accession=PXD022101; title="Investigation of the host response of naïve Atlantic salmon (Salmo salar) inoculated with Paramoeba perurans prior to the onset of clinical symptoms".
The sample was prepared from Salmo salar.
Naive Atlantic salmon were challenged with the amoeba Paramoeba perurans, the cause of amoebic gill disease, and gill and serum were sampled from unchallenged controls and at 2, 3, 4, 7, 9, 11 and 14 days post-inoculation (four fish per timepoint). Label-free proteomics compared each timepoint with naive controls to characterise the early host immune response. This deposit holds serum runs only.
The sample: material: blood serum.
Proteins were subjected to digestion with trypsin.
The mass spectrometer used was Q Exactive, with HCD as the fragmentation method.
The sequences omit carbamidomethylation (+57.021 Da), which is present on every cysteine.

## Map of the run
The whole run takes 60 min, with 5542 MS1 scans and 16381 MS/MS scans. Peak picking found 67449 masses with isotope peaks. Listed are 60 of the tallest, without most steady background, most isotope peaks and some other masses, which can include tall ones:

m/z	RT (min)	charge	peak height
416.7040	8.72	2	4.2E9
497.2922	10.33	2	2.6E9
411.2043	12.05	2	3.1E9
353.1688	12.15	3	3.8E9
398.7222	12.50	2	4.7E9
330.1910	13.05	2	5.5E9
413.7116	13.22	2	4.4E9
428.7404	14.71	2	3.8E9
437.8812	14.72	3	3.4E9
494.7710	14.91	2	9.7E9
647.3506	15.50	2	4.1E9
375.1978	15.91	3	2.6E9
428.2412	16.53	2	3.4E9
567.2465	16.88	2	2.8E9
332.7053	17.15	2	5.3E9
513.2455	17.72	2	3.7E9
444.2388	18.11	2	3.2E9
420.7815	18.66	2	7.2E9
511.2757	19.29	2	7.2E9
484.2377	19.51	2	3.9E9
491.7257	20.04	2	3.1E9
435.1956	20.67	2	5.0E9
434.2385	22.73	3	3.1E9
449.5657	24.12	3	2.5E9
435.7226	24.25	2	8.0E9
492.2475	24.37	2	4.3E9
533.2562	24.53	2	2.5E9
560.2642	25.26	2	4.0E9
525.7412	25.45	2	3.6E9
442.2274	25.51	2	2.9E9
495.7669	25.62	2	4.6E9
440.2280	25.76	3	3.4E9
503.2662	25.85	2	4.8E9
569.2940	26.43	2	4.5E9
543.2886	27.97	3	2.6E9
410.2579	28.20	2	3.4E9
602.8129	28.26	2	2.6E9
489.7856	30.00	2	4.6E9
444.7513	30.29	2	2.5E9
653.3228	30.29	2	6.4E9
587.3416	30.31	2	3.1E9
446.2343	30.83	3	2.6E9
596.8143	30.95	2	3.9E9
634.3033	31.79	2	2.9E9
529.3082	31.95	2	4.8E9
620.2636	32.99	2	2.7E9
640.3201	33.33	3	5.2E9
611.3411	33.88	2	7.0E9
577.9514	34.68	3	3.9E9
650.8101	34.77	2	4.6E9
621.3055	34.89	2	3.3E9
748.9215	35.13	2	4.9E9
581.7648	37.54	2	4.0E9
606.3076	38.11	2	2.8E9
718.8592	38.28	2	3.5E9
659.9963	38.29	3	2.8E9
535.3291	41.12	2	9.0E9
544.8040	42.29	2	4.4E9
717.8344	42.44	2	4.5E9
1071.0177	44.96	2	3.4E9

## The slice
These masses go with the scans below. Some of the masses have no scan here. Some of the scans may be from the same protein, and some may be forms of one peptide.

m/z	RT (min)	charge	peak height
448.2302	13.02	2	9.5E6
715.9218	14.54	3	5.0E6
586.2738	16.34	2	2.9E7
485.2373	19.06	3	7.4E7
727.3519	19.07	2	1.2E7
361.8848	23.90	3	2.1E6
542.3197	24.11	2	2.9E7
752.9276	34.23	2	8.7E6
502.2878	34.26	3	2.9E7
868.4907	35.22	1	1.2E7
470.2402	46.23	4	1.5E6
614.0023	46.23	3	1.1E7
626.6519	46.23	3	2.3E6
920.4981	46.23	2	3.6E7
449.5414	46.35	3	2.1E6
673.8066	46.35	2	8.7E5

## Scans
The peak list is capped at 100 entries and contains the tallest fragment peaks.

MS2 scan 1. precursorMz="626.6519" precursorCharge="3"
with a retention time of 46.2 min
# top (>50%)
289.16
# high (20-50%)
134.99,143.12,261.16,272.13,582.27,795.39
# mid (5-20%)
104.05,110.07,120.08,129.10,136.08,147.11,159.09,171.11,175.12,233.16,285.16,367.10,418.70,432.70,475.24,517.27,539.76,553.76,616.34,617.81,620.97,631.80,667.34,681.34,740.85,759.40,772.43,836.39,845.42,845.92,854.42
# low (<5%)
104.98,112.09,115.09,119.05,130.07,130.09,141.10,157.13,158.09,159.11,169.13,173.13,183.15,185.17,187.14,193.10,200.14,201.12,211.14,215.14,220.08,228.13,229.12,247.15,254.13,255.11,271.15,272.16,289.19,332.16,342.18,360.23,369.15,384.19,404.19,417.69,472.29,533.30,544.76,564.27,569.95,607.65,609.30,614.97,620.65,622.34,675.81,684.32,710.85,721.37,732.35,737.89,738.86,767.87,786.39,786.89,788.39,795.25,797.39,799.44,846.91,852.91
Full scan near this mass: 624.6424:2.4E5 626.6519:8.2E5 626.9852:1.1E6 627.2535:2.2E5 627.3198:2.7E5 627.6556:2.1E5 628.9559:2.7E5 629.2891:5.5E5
Ions assigned: imm R-NH3 = 112.09 | a2 = 143.12 | y1-NH3 = 158.09 | b2 = 171.11 | y1 = 175.12 | internal IN-CO = 200.14 | internal ID-CO = 201.12 | internal IN = 228.13 | internal ID = 229.12 | y2-H2O = 271.15 | y2-NH3 = 272.13 | b3 = 285.16 | y2 = 289.16 | y3 = 404.19 | y4 = 517.27 | y15+++ = 569.95 | y16+++ = 607.65 | y5 = 616.34 | precursor-H2O+++ = 620.65 | precursor-NH3+++ = 620.97 | y12++ = 684.32 | y13-NH3++ = 732.35 | y13++ = 740.85 | y7 = 772.43 | y14-H2O++ = 788.39 | y14++ = 797.39 | y15-H2O++ = 845.42 | y15-H2O++ isotope = 845.92 | y15++ = 854.42
Peptide matches:
  GINILNSNLEGVVIDNR, carrying a calcium ion in place of two protons (+37.947 Da) at an undetermined site [0.90]
From: Complement component C8 beta chain (c8b, A0A1S3R506)

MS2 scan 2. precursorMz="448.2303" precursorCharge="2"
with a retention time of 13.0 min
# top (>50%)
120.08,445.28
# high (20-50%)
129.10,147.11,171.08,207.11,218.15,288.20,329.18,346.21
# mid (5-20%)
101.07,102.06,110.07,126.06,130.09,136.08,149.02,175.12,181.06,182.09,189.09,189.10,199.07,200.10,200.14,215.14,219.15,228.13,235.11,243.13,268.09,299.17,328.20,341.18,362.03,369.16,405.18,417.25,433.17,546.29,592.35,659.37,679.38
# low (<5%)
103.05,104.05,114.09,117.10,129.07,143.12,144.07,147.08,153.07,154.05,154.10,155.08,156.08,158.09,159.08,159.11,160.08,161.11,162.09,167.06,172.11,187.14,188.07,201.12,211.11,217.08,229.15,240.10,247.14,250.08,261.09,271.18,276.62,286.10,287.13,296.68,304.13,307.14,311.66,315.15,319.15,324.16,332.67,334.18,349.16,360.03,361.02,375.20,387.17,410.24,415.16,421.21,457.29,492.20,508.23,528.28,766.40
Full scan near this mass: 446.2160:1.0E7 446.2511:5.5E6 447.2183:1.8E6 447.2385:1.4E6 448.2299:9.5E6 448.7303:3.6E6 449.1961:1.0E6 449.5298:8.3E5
Ions assigned: imm Q = 101.07 | a1 = 102.06 | imm F = 120.08 | y1-H2O = 129.10 | y1-NH3 = 130.09 | y1 = 147.11 | internal QA-CO = 172.11 | a2 = 189.09 | b2-H2O = 199.07 | internal QA = 200.10 | y2-H2O = 200.14 | y2-NH3 = 201.12 | internal SF-CO = 207.11 | b2 = 217.08 | y2 = 218.15 | internal FV-CO = 219.15 | internal VQ = 228.13 | internal SF = 235.11 | internal FV = 247.14 | b3-H2O = 286.10 | y5++ = 296.68 | internal VQA = 299.17 | y3-H2O = 328.20 | y3-NH3 = 329.18 | internal SFV = 334.18 | y3 = 346.21 | internal FVQ = 375.20 | internal SSFV = 421.21 | b4-H2O = 433.17 | y4 = 445.28 | y5 = 592.35 | y6 = 679.38
Peptide matches:
  ESSFVQAK [0.99]
From: Complement component C8 beta chain (c8b, A0A1S3R506)

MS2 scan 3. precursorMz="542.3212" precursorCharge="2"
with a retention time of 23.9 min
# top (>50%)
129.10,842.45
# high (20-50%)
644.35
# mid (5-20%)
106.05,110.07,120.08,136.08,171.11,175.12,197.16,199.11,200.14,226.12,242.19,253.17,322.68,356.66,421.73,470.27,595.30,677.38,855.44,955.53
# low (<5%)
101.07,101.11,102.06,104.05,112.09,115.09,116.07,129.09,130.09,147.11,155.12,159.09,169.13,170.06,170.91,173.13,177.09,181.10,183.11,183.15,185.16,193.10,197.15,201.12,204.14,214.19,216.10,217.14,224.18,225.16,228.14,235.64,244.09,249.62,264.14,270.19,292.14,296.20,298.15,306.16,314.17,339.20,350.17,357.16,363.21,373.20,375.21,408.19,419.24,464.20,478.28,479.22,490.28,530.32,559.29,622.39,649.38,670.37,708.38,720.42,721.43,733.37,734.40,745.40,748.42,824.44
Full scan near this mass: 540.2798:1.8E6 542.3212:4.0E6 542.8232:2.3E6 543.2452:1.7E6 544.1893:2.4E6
Ions assigned: imm Q = 101.07 | a1 = 101.11 | imm M = 104.05 | imm R-NH3 = 112.09 | y1 = 175.12 | a2 = 214.19 | b2-H2O = 224.18 | b2-NH3 = 225.16 | b2 = 242.19 | y2 = 306.16 | y5-NH3++ = 314.17 | y5++ = 322.68 | internal PQL = 339.20 | y6++ = 373.20 | y3 = 419.24 | y7++ = 421.73 | y8++ = 478.28 | y5 = 644.35 | y6 = 745.40 | y7-H2O = 824.44 | y7 = 842.45 | y8 = 955.53
Peptide matches:
  KLPTPQLMR [0.99]
From: Complement component C8 beta chain (c8b, A0A1S3R506)

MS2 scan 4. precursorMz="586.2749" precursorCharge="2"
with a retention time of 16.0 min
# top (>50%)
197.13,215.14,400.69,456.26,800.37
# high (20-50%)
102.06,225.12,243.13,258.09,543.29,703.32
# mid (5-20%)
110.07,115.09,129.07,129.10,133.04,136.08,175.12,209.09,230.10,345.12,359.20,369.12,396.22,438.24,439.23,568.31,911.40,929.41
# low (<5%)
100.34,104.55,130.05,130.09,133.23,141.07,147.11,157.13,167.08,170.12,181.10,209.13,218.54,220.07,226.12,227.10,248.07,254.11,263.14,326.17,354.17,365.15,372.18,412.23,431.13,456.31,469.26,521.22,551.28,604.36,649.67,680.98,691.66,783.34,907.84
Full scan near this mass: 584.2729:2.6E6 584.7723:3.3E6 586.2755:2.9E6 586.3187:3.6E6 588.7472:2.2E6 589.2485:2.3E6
Ions assigned: a1 = 102.06 | imm C(cam) = 133.04 | y1 = 175.12 | internal EP-H2O = 209.09 | a2 = 215.14 | internal CS-CO = 220.07 | b2-H2O = 225.12 | internal EP = 227.10 | internal PC-CO = 230.10 | b2 = 243.13 | internal CS = 248.07 | internal PC = 258.09 | y5-H2O++ = 263.14 | internal PCS = 345.12 | y3 = 359.20 | b3 = 372.18 | y7++ = 400.69 | y4-H2O = 438.24 | y4-NH3 = 439.23 | y4 = 456.26 | y5 = 543.29 | y6 = 703.32 | y7-NH3 = 783.34 | y7 = 800.37 | y8-H2O = 911.40 | y8 = 929.41
Peptide matches:
  EIEPCSPPSR [0.99]
From: Complement component C8 beta chain (c8b, A0A1S3R506)

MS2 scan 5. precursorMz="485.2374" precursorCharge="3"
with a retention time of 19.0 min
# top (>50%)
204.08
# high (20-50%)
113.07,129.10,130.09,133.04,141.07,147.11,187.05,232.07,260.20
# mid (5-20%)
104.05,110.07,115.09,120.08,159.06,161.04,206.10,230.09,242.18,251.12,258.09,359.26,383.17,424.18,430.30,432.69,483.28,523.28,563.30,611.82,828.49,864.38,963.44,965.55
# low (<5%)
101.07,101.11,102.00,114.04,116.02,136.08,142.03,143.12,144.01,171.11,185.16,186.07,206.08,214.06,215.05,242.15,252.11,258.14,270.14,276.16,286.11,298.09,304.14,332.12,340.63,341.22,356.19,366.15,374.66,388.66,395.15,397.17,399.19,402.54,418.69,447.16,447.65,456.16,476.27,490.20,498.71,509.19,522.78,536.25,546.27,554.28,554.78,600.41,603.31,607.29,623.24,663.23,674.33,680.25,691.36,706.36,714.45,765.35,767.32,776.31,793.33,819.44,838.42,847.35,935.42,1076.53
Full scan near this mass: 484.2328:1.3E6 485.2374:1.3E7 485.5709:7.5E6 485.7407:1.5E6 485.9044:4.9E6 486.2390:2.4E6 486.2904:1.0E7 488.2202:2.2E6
Ions assigned: imm K = 101.11 | imm H = 110.07 | y1-H2O = 129.10 | y1-NH3 = 130.09 | a1 = 133.04 | internal GL-CO = 143.12 | y1 = 147.11 | internal GL = 171.11 | a2 = 204.08 | b2-H2O = 214.06 | internal PC-CO = 230.09 | b2 = 232.07 | internal GLA = 242.15 | y2-H2O = 242.18 | internal HN = 252.11 | internal PC = 258.09 | y2 = 260.20 | internal NNG = 286.11 | internal CH = 298.09 | internal GLAV = 341.22 | internal NGLA = 356.19 | y3 = 359.26 | internal HNN = 366.15 | internal PCH = 395.15 | y4 = 430.30 | b8-H2O++ = 447.16 | b8-NH3++ = 447.65 | b8++ = 456.16 | y9++ = 483.28 | internal PCHN = 509.19 | y10-NH3++ = 554.78 | y10++ = 563.30 | y6 = 600.41 | y11-NH3++ = 603.31 | y11++ = 611.82 | internal PCHNNG = 680.25 | y7 = 714.45 | y8 = 828.49 | y9 = 965.55
Peptide matches:
  CAPCHNNGLAVLK [0.99]
From: Complement component C8 beta chain (c8b, A0A1S3R506)

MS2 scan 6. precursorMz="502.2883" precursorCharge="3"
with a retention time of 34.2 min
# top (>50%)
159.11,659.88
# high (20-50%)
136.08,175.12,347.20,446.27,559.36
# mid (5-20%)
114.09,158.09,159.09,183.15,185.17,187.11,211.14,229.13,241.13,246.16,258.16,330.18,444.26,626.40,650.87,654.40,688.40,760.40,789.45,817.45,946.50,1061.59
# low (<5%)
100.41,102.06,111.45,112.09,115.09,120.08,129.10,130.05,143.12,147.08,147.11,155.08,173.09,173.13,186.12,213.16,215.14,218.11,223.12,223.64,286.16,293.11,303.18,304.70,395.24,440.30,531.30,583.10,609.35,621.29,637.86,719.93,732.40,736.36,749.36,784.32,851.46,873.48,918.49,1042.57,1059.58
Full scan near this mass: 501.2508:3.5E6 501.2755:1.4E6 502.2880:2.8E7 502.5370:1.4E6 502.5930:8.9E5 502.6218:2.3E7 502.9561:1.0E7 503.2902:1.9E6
Ions assigned: imm E = 102.06 | imm R-NH3 = 112.09 | imm Y = 136.08 | internal TA-H2O = 155.08 | y1-NH3 = 158.09 | a2 = 159.11 | internal TA = 173.09 | y1 = 175.12 | internal PL-CO = 183.15 | internal LV-CO = 185.17 | b2 = 187.11 | internal PL = 211.14 | internal LV = 213.16 | y4++ = 223.64 | y2-NH3 = 229.13 | y2 = 246.16 | internal TR = 258.16 | internal YE = 293.11 | y3-NH3 = 330.18 | y3 = 347.20 | b4 = 444.26 | y4 = 446.27 | y9++ = 531.30 | y5 = 559.36 | y10++ = 609.35 | a6 = 626.40 | y11-H2O++ = 650.87 | b6 = 654.40 | y11++ = 659.88 | y6 = 688.40 | b7 = 817.45 | y7 = 851.46 | b8 = 946.50 | b9 = 1059.58 | y9 = 1061.59
Peptide matches:
  SVTRPLYELVTAR [0.99]
From: Complement component C8 beta chain (c8b, A0A1S3R506)

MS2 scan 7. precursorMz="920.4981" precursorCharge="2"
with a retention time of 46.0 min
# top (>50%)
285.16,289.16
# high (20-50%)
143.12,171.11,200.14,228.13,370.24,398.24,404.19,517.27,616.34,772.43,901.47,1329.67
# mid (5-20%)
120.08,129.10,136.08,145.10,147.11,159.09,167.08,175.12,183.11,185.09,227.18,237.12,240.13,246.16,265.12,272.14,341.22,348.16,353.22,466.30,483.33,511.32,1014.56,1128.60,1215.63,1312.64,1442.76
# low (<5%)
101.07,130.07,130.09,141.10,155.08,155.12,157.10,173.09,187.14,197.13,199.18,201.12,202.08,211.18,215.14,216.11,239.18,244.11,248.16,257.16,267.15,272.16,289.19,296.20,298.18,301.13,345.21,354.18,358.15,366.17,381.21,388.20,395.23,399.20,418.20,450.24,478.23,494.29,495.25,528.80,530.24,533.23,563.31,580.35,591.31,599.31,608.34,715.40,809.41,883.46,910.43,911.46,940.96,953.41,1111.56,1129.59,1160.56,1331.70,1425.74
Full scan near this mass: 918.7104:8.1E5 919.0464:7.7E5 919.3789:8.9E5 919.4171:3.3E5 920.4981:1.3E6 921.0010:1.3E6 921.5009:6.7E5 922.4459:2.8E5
Compared with scan 1, this peptide measures about 37.95 Da lighter. The peaks in common include that scan's b2, b3, y1, y2, y3, y4, y5 and y7.
Ions assigned: internal GV-CO = 129.10 | a2 = 143.12 | internal GV = 157.10 | b2 = 171.11 | y1 = 175.12 | internal IL-CO = 199.18 | internal IN-CO = 200.14 | internal NS = 202.08 | internal IL = 227.18 | internal IN = 228.13 | a3 = 257.16 | b3-H2O = 267.15 | y2-NH3 = 272.14 | b3 = 285.16 | y2 = 289.16 | internal INI = 341.22 | a4 = 370.24 | b4-NH3 = 381.21 | b4 = 398.24 | y3 = 404.19 | a5 = 483.33 | b5-NH3 = 494.29 | b5 = 511.32 | y4 = 517.27 | y5-NH3 = 599.31 | b6-NH3 = 608.34 | y5 = 616.34 | y6 = 715.40 | y7 = 772.43 | b8-NH3 = 809.41 | y8-H2O = 883.46 | y8 = 901.47 | y9 = 1014.56 | y10 = 1128.60 | y11 = 1215.63 | y12-NH3 = 1312.64 | y12 = 1329.67 | y13-NH3 = 1425.74 | y13 = 1442.76
Peptide matches:
  GINILNSNLEGVVIDNR [0.99]
From: Complement component C8 beta chain (c8b, A0A1S3R506)

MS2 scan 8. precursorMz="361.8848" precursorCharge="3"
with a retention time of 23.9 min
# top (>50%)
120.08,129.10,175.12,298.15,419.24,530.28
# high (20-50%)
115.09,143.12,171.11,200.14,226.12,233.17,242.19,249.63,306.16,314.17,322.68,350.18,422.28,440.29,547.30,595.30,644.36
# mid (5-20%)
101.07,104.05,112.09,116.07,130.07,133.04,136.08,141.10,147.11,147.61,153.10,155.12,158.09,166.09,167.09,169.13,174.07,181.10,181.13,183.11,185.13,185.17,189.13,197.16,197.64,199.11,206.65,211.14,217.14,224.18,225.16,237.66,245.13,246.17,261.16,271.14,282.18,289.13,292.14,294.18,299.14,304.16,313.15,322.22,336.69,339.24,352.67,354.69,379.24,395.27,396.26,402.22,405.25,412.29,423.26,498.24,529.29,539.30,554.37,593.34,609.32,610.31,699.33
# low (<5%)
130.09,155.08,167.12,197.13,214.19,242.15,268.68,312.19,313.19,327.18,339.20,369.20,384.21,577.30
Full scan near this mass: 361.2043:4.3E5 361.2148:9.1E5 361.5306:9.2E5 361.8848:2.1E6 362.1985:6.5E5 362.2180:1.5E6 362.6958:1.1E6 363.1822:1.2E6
The same neutral mass as scan 3, in a different charge state and at about the same time. Recurring here: that scan's b2, y1, y2, y3, y5 and y5++.
Ions assigned: imm Q = 101.07 | imm M = 104.05 | imm R-NH3 = 112.09 | y1-NH3 = 158.09 | y1 = 175.12 | a2 = 214.19 | b2-H2O = 224.18 | b2-NH3 = 225.16 | b2 = 242.19 | y2-NH3 = 289.13 | internal LPT-H2O = 294.18 | y2 = 306.16 | internal LPT = 312.19 | y5-NH3++ = 314.17 | b3-NH3 = 322.22 | y5++ = 322.68 | internal PQL = 339.20 | b3 = 339.24 | y3-NH3 = 402.22 | a4 = 412.29 | y3 = 419.24 | b4-H2O = 422.28 | b4-NH3 = 423.26 | b4 = 440.29 | y4-H2O = 529.29 | y4-NH3 = 530.28 | y4 = 547.30 | y5 = 644.36
Peptide matches:
  KLPTPQLMR [0.90]
From: Complement component C8 beta chain (c8b, A0A1S3R506)

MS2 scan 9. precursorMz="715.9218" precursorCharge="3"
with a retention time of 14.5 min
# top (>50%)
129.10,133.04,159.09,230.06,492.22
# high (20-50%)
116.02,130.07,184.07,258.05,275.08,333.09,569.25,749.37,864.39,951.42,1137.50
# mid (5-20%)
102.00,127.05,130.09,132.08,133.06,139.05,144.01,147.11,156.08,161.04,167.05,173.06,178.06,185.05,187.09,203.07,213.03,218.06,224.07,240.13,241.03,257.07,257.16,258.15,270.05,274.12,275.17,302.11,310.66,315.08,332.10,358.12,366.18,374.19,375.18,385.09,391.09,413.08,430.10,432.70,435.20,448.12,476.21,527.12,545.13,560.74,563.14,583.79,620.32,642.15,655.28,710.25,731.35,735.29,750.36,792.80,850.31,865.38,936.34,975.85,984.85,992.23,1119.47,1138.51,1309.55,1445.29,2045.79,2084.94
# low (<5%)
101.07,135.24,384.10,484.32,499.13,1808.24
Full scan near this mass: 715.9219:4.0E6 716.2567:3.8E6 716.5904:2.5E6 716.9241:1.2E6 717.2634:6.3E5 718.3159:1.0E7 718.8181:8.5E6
Ions assigned: imm Q = 101.07 | y1-H2O = 129.10 | y1-NH3 = 130.09 | a1 = 133.04 | y1 = 147.11 | imm W = 159.09 | internal GD = 173.06 | internal SD-H2O = 185.05 | internal SD = 203.07 | internal CG = 218.06 | b2-H2O = 257.07 | y2-H2O = 257.16 | b2-NH3 = 258.05 | y2-NH3 = 258.15 | internal WS = 274.12 | b2 = 275.08 | y2 = 275.17 | internal DW = 302.11 | y5++ = 310.66 | b3-NH3 = 315.08 | b3 = 332.10 | internal DCG = 333.09 | y6-H2O++ = 366.18 | y6++ = 375.18 | internal DDC = 391.09 | b4-NH3 = 430.10 | y7++ = 432.70 | y3 = 435.20 | y8++ = 476.21 | y4 = 492.22 | b5-NH3 = 545.13 | y9-NH3++ = 560.74 | y9++ = 569.25 | y5 = 620.32 | y11++ = 655.28 | precursor-NH3+++ = 710.25 | y6-H2O = 731.35 | y12++ = 735.29 | y6 = 749.37 | y13++ = 792.80 | y14++ = 850.31 | y7 = 864.39 | y16++ = 936.34 | y8 = 951.42 | y17-NH3++ = 984.85 | b9-NH3 = 992.23 | y9-H2O = 1119.47 | y9 = 1137.50 | y11 = 1309.55
Peptide matches:
  CNGDDDCGDWSDEKGCQK [0.99]
From: Complement component C8 beta chain (c8b, A0A1S3R506)

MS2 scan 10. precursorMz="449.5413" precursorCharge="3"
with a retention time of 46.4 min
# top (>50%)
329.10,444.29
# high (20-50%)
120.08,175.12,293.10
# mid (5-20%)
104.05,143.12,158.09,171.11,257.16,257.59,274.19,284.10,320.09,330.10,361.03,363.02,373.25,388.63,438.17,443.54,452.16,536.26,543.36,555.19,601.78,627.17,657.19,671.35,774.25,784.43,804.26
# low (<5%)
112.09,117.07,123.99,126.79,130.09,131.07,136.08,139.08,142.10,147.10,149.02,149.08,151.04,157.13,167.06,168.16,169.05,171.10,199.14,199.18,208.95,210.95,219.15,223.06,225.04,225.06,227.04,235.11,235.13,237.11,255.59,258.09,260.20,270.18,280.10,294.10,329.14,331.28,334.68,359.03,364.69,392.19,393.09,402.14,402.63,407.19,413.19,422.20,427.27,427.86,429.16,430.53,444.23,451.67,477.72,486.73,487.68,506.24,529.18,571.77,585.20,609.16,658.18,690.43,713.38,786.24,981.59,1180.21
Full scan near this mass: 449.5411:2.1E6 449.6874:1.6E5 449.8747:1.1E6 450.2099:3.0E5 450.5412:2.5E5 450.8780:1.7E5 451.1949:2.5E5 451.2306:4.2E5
Ions assigned: imm M = 104.05 | imm R-NH3 = 112.09 | a2 = 117.07 | imm F = 120.08 | y1-NH3 = 158.09 | y1 = 175.12 | y2-NH3 = 257.16 | b3-H2O = 258.09 | internal VAV = 270.18 | y2 = 274.19 | y3 = 373.25 | y7-H2O++ = 413.19 | y7++ = 422.20 | y4-NH3 = 427.27 | y11+++ = 430.53 | precursor-H2O+++ = 443.54 | y4 = 444.29 | y8-H2O++ = 477.72 | y8++ = 486.73 | y9++ = 536.26 | y5 = 543.36 | y10++ = 601.78 | b6 = 657.19 | y6 = 690.43 | b7-H2O = 786.24 | b7 = 804.26
Peptide matches:
  GSMVEDFVAVVR, carrying a calcium ion in place of two protons (+37.947 Da) at an undetermined site [0.90]
From: Complement component C8 beta chain (c8b, A0A1S3R506)

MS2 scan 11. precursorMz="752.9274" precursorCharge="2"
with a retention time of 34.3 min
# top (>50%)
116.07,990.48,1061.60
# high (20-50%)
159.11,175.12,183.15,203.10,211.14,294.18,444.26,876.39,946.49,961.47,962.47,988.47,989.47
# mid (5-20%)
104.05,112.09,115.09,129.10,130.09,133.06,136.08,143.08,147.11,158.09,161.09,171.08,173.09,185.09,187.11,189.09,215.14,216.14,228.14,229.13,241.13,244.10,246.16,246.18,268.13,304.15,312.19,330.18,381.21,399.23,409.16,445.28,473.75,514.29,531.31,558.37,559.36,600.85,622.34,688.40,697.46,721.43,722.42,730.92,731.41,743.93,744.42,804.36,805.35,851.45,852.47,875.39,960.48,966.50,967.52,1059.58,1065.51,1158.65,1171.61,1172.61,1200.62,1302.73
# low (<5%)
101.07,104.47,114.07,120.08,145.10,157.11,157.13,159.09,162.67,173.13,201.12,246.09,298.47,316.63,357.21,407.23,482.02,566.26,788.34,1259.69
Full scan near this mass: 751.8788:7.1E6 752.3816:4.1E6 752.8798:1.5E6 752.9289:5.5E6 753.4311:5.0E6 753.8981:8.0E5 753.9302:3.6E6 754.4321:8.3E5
The same neutral mass as scan 6, in a different charge state and at about the same time. Recurring here: scan 6's b9, y1, y2, y5, y6, y7, y9 and y9++.
Ions assigned: imm R-NH3 = 112.09 | imm Y = 136.08 | y1-H2O = 157.11 | y1-NH3 = 158.09 | a2 = 159.11 | y1 = 175.12 | b2 = 187.11 | y2-NH3 = 229.13 | y2 = 246.16 | y3-NH3 = 330.18 | b4 = 444.26 | b8++ = 473.75 | y9++ = 531.31 | y5 = 559.36 | y10-NH3++ = 600.85 | y6 = 688.40 | precursor-H2O++ = 743.93 | precursor-NH3++ = 744.42 | y7 = 851.45 | b8 = 946.49 | b9 = 1059.58 | y9 = 1061.60 | b10 = 1158.65 | b11 = 1259.69
Peptide matches:
  SVTRPLYELVTAR [0.99]
From: Complement component C8 beta chain (c8b, A0A1S3R506)
Another precursor seems to contribute: RICQMDAIPITSP (2+, m/z 751.38): y1 = 116.07 | y2 = 203.10 | y3 = 304.15 | y5 = 514.29 | b6 = 804.36 | b7 = 875.39 | b8 = 988.47

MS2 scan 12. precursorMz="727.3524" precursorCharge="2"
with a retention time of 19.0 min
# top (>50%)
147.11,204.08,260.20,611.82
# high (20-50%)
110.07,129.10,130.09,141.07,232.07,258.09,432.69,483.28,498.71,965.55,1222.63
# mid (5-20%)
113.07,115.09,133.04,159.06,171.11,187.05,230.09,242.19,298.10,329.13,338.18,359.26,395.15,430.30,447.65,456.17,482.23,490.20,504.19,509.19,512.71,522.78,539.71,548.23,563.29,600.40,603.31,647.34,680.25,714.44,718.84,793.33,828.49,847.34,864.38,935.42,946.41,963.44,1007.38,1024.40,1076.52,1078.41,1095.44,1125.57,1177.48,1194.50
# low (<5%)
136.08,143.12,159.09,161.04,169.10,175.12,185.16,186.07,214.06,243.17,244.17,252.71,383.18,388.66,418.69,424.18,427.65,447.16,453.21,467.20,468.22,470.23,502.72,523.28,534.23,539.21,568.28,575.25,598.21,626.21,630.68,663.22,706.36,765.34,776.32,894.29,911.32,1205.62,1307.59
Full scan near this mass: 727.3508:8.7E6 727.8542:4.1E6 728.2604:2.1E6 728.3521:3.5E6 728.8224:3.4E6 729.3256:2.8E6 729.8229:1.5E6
Same neutral mass as scan 5, in a different charge state and at about the same time. Recurring here: scan 5's y4, y6, y7, y8, y9, y9++, y10++ and y11++.
Ions assigned: imm H = 110.07 | y1-H2O = 129.10 | y1-NH3 = 130.09 | a1 = 133.04 | internal GL-CO = 143.12 | y1 = 147.11 | internal AP = 169.10 | internal GL = 171.11 | a2 = 204.08 | b2-H2O = 214.06 | internal PC-CO = 230.09 | b2 = 232.07 | y2-H2O = 242.19 | y2-NH3 = 243.17 | internal PC = 258.09 | y2 = 260.20 | internal CH = 298.10 | b3 = 329.13 | y3 = 359.26 | internal PCH = 395.15 | b7++ = 427.65 | y4 = 430.30 | b8-H2O++ = 447.16 | b8-NH3++ = 447.65 | b8++ = 456.17 | y9++ = 483.28 | b9-NH3++ = 504.19 | internal PCHN = 509.19 | b9++ = 512.71 | b10-H2O++ = 539.21 | b10-NH3++ = 539.71 | b10++ = 548.23 | y10++ = 563.29 | y6 = 600.40 | y11-NH3++ = 603.31 | y11++ = 611.82 | b5 = 626.21 | y12++ = 647.34 | internal PCHNNG = 680.25 | y7 = 714.44 | precursor-NH3++ = 718.84 | y8 = 828.49 | b8-NH3 = 894.29 | b8 = 911.32 | y9 = 965.55 | b9-NH3 = 1007.38 | b9 = 1024.40 | b10-NH3 = 1078.41 | b10 = 1095.44 | y10 = 1125.57 | b11-NH3 = 1177.48 | b11 = 1194.50 | y11 = 1222.63 | b12 = 1307.59
Peptide matches:
  CAPCHNNGLAVLK [0.99]
From: Complement component C8 beta chain (c8b, A0A1S3R506)

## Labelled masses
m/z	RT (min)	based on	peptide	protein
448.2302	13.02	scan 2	ESSFVQAK	c8b
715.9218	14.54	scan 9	CNGDDDCGDWSDEKGCQK	c8b
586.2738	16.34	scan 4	EIEPCSPPSR	c8b
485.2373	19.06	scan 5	CAPCHNNGLAVLK	c8b
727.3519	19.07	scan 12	CAPCHNNGLAVLK	c8b
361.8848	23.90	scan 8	KLPTPQLMR	c8b
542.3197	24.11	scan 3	KLPTPQLMR	c8b
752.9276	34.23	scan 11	SVTRPLYELVTAR	c8b
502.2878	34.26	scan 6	SVTRPLYELVTAR	c8b
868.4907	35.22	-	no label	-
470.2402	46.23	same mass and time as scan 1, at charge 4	GINILNSNLEGVVIDNR plus a calcium ion in place of two protons (+37.947 Da), site not determined	c8b
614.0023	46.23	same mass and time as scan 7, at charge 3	GINILNSNLEGVVIDNR	c8b
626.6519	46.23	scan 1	GINILNSNLEGVVIDNR + a calcium ion in place of two protons (+37.947 Da) (site open)	c8b
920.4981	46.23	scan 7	GINILNSNLEGVVIDNR	c8b
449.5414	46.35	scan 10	GSMVEDFVAVVR + a calcium ion in place of two protons (+37.947 Da) (site open)	c8b
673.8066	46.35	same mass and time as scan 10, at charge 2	GSMVEDFVAVVR plus a calcium ion in place of two protons (+37.947 Da), site not determined	c8b

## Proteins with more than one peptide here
- Scans 1, 2, 3, 4, 5, 6, 7, 8, 9, 10, 11 and 12: 8 peptides of Complement component C8 beta chain (c8b, A0A1S3R506). These scans cover residues 753-762, 791-808, 829-845, 940-947, 1068-1079, 1093-1101, 1116-1128 and 1156-1168 of its 1242 residues.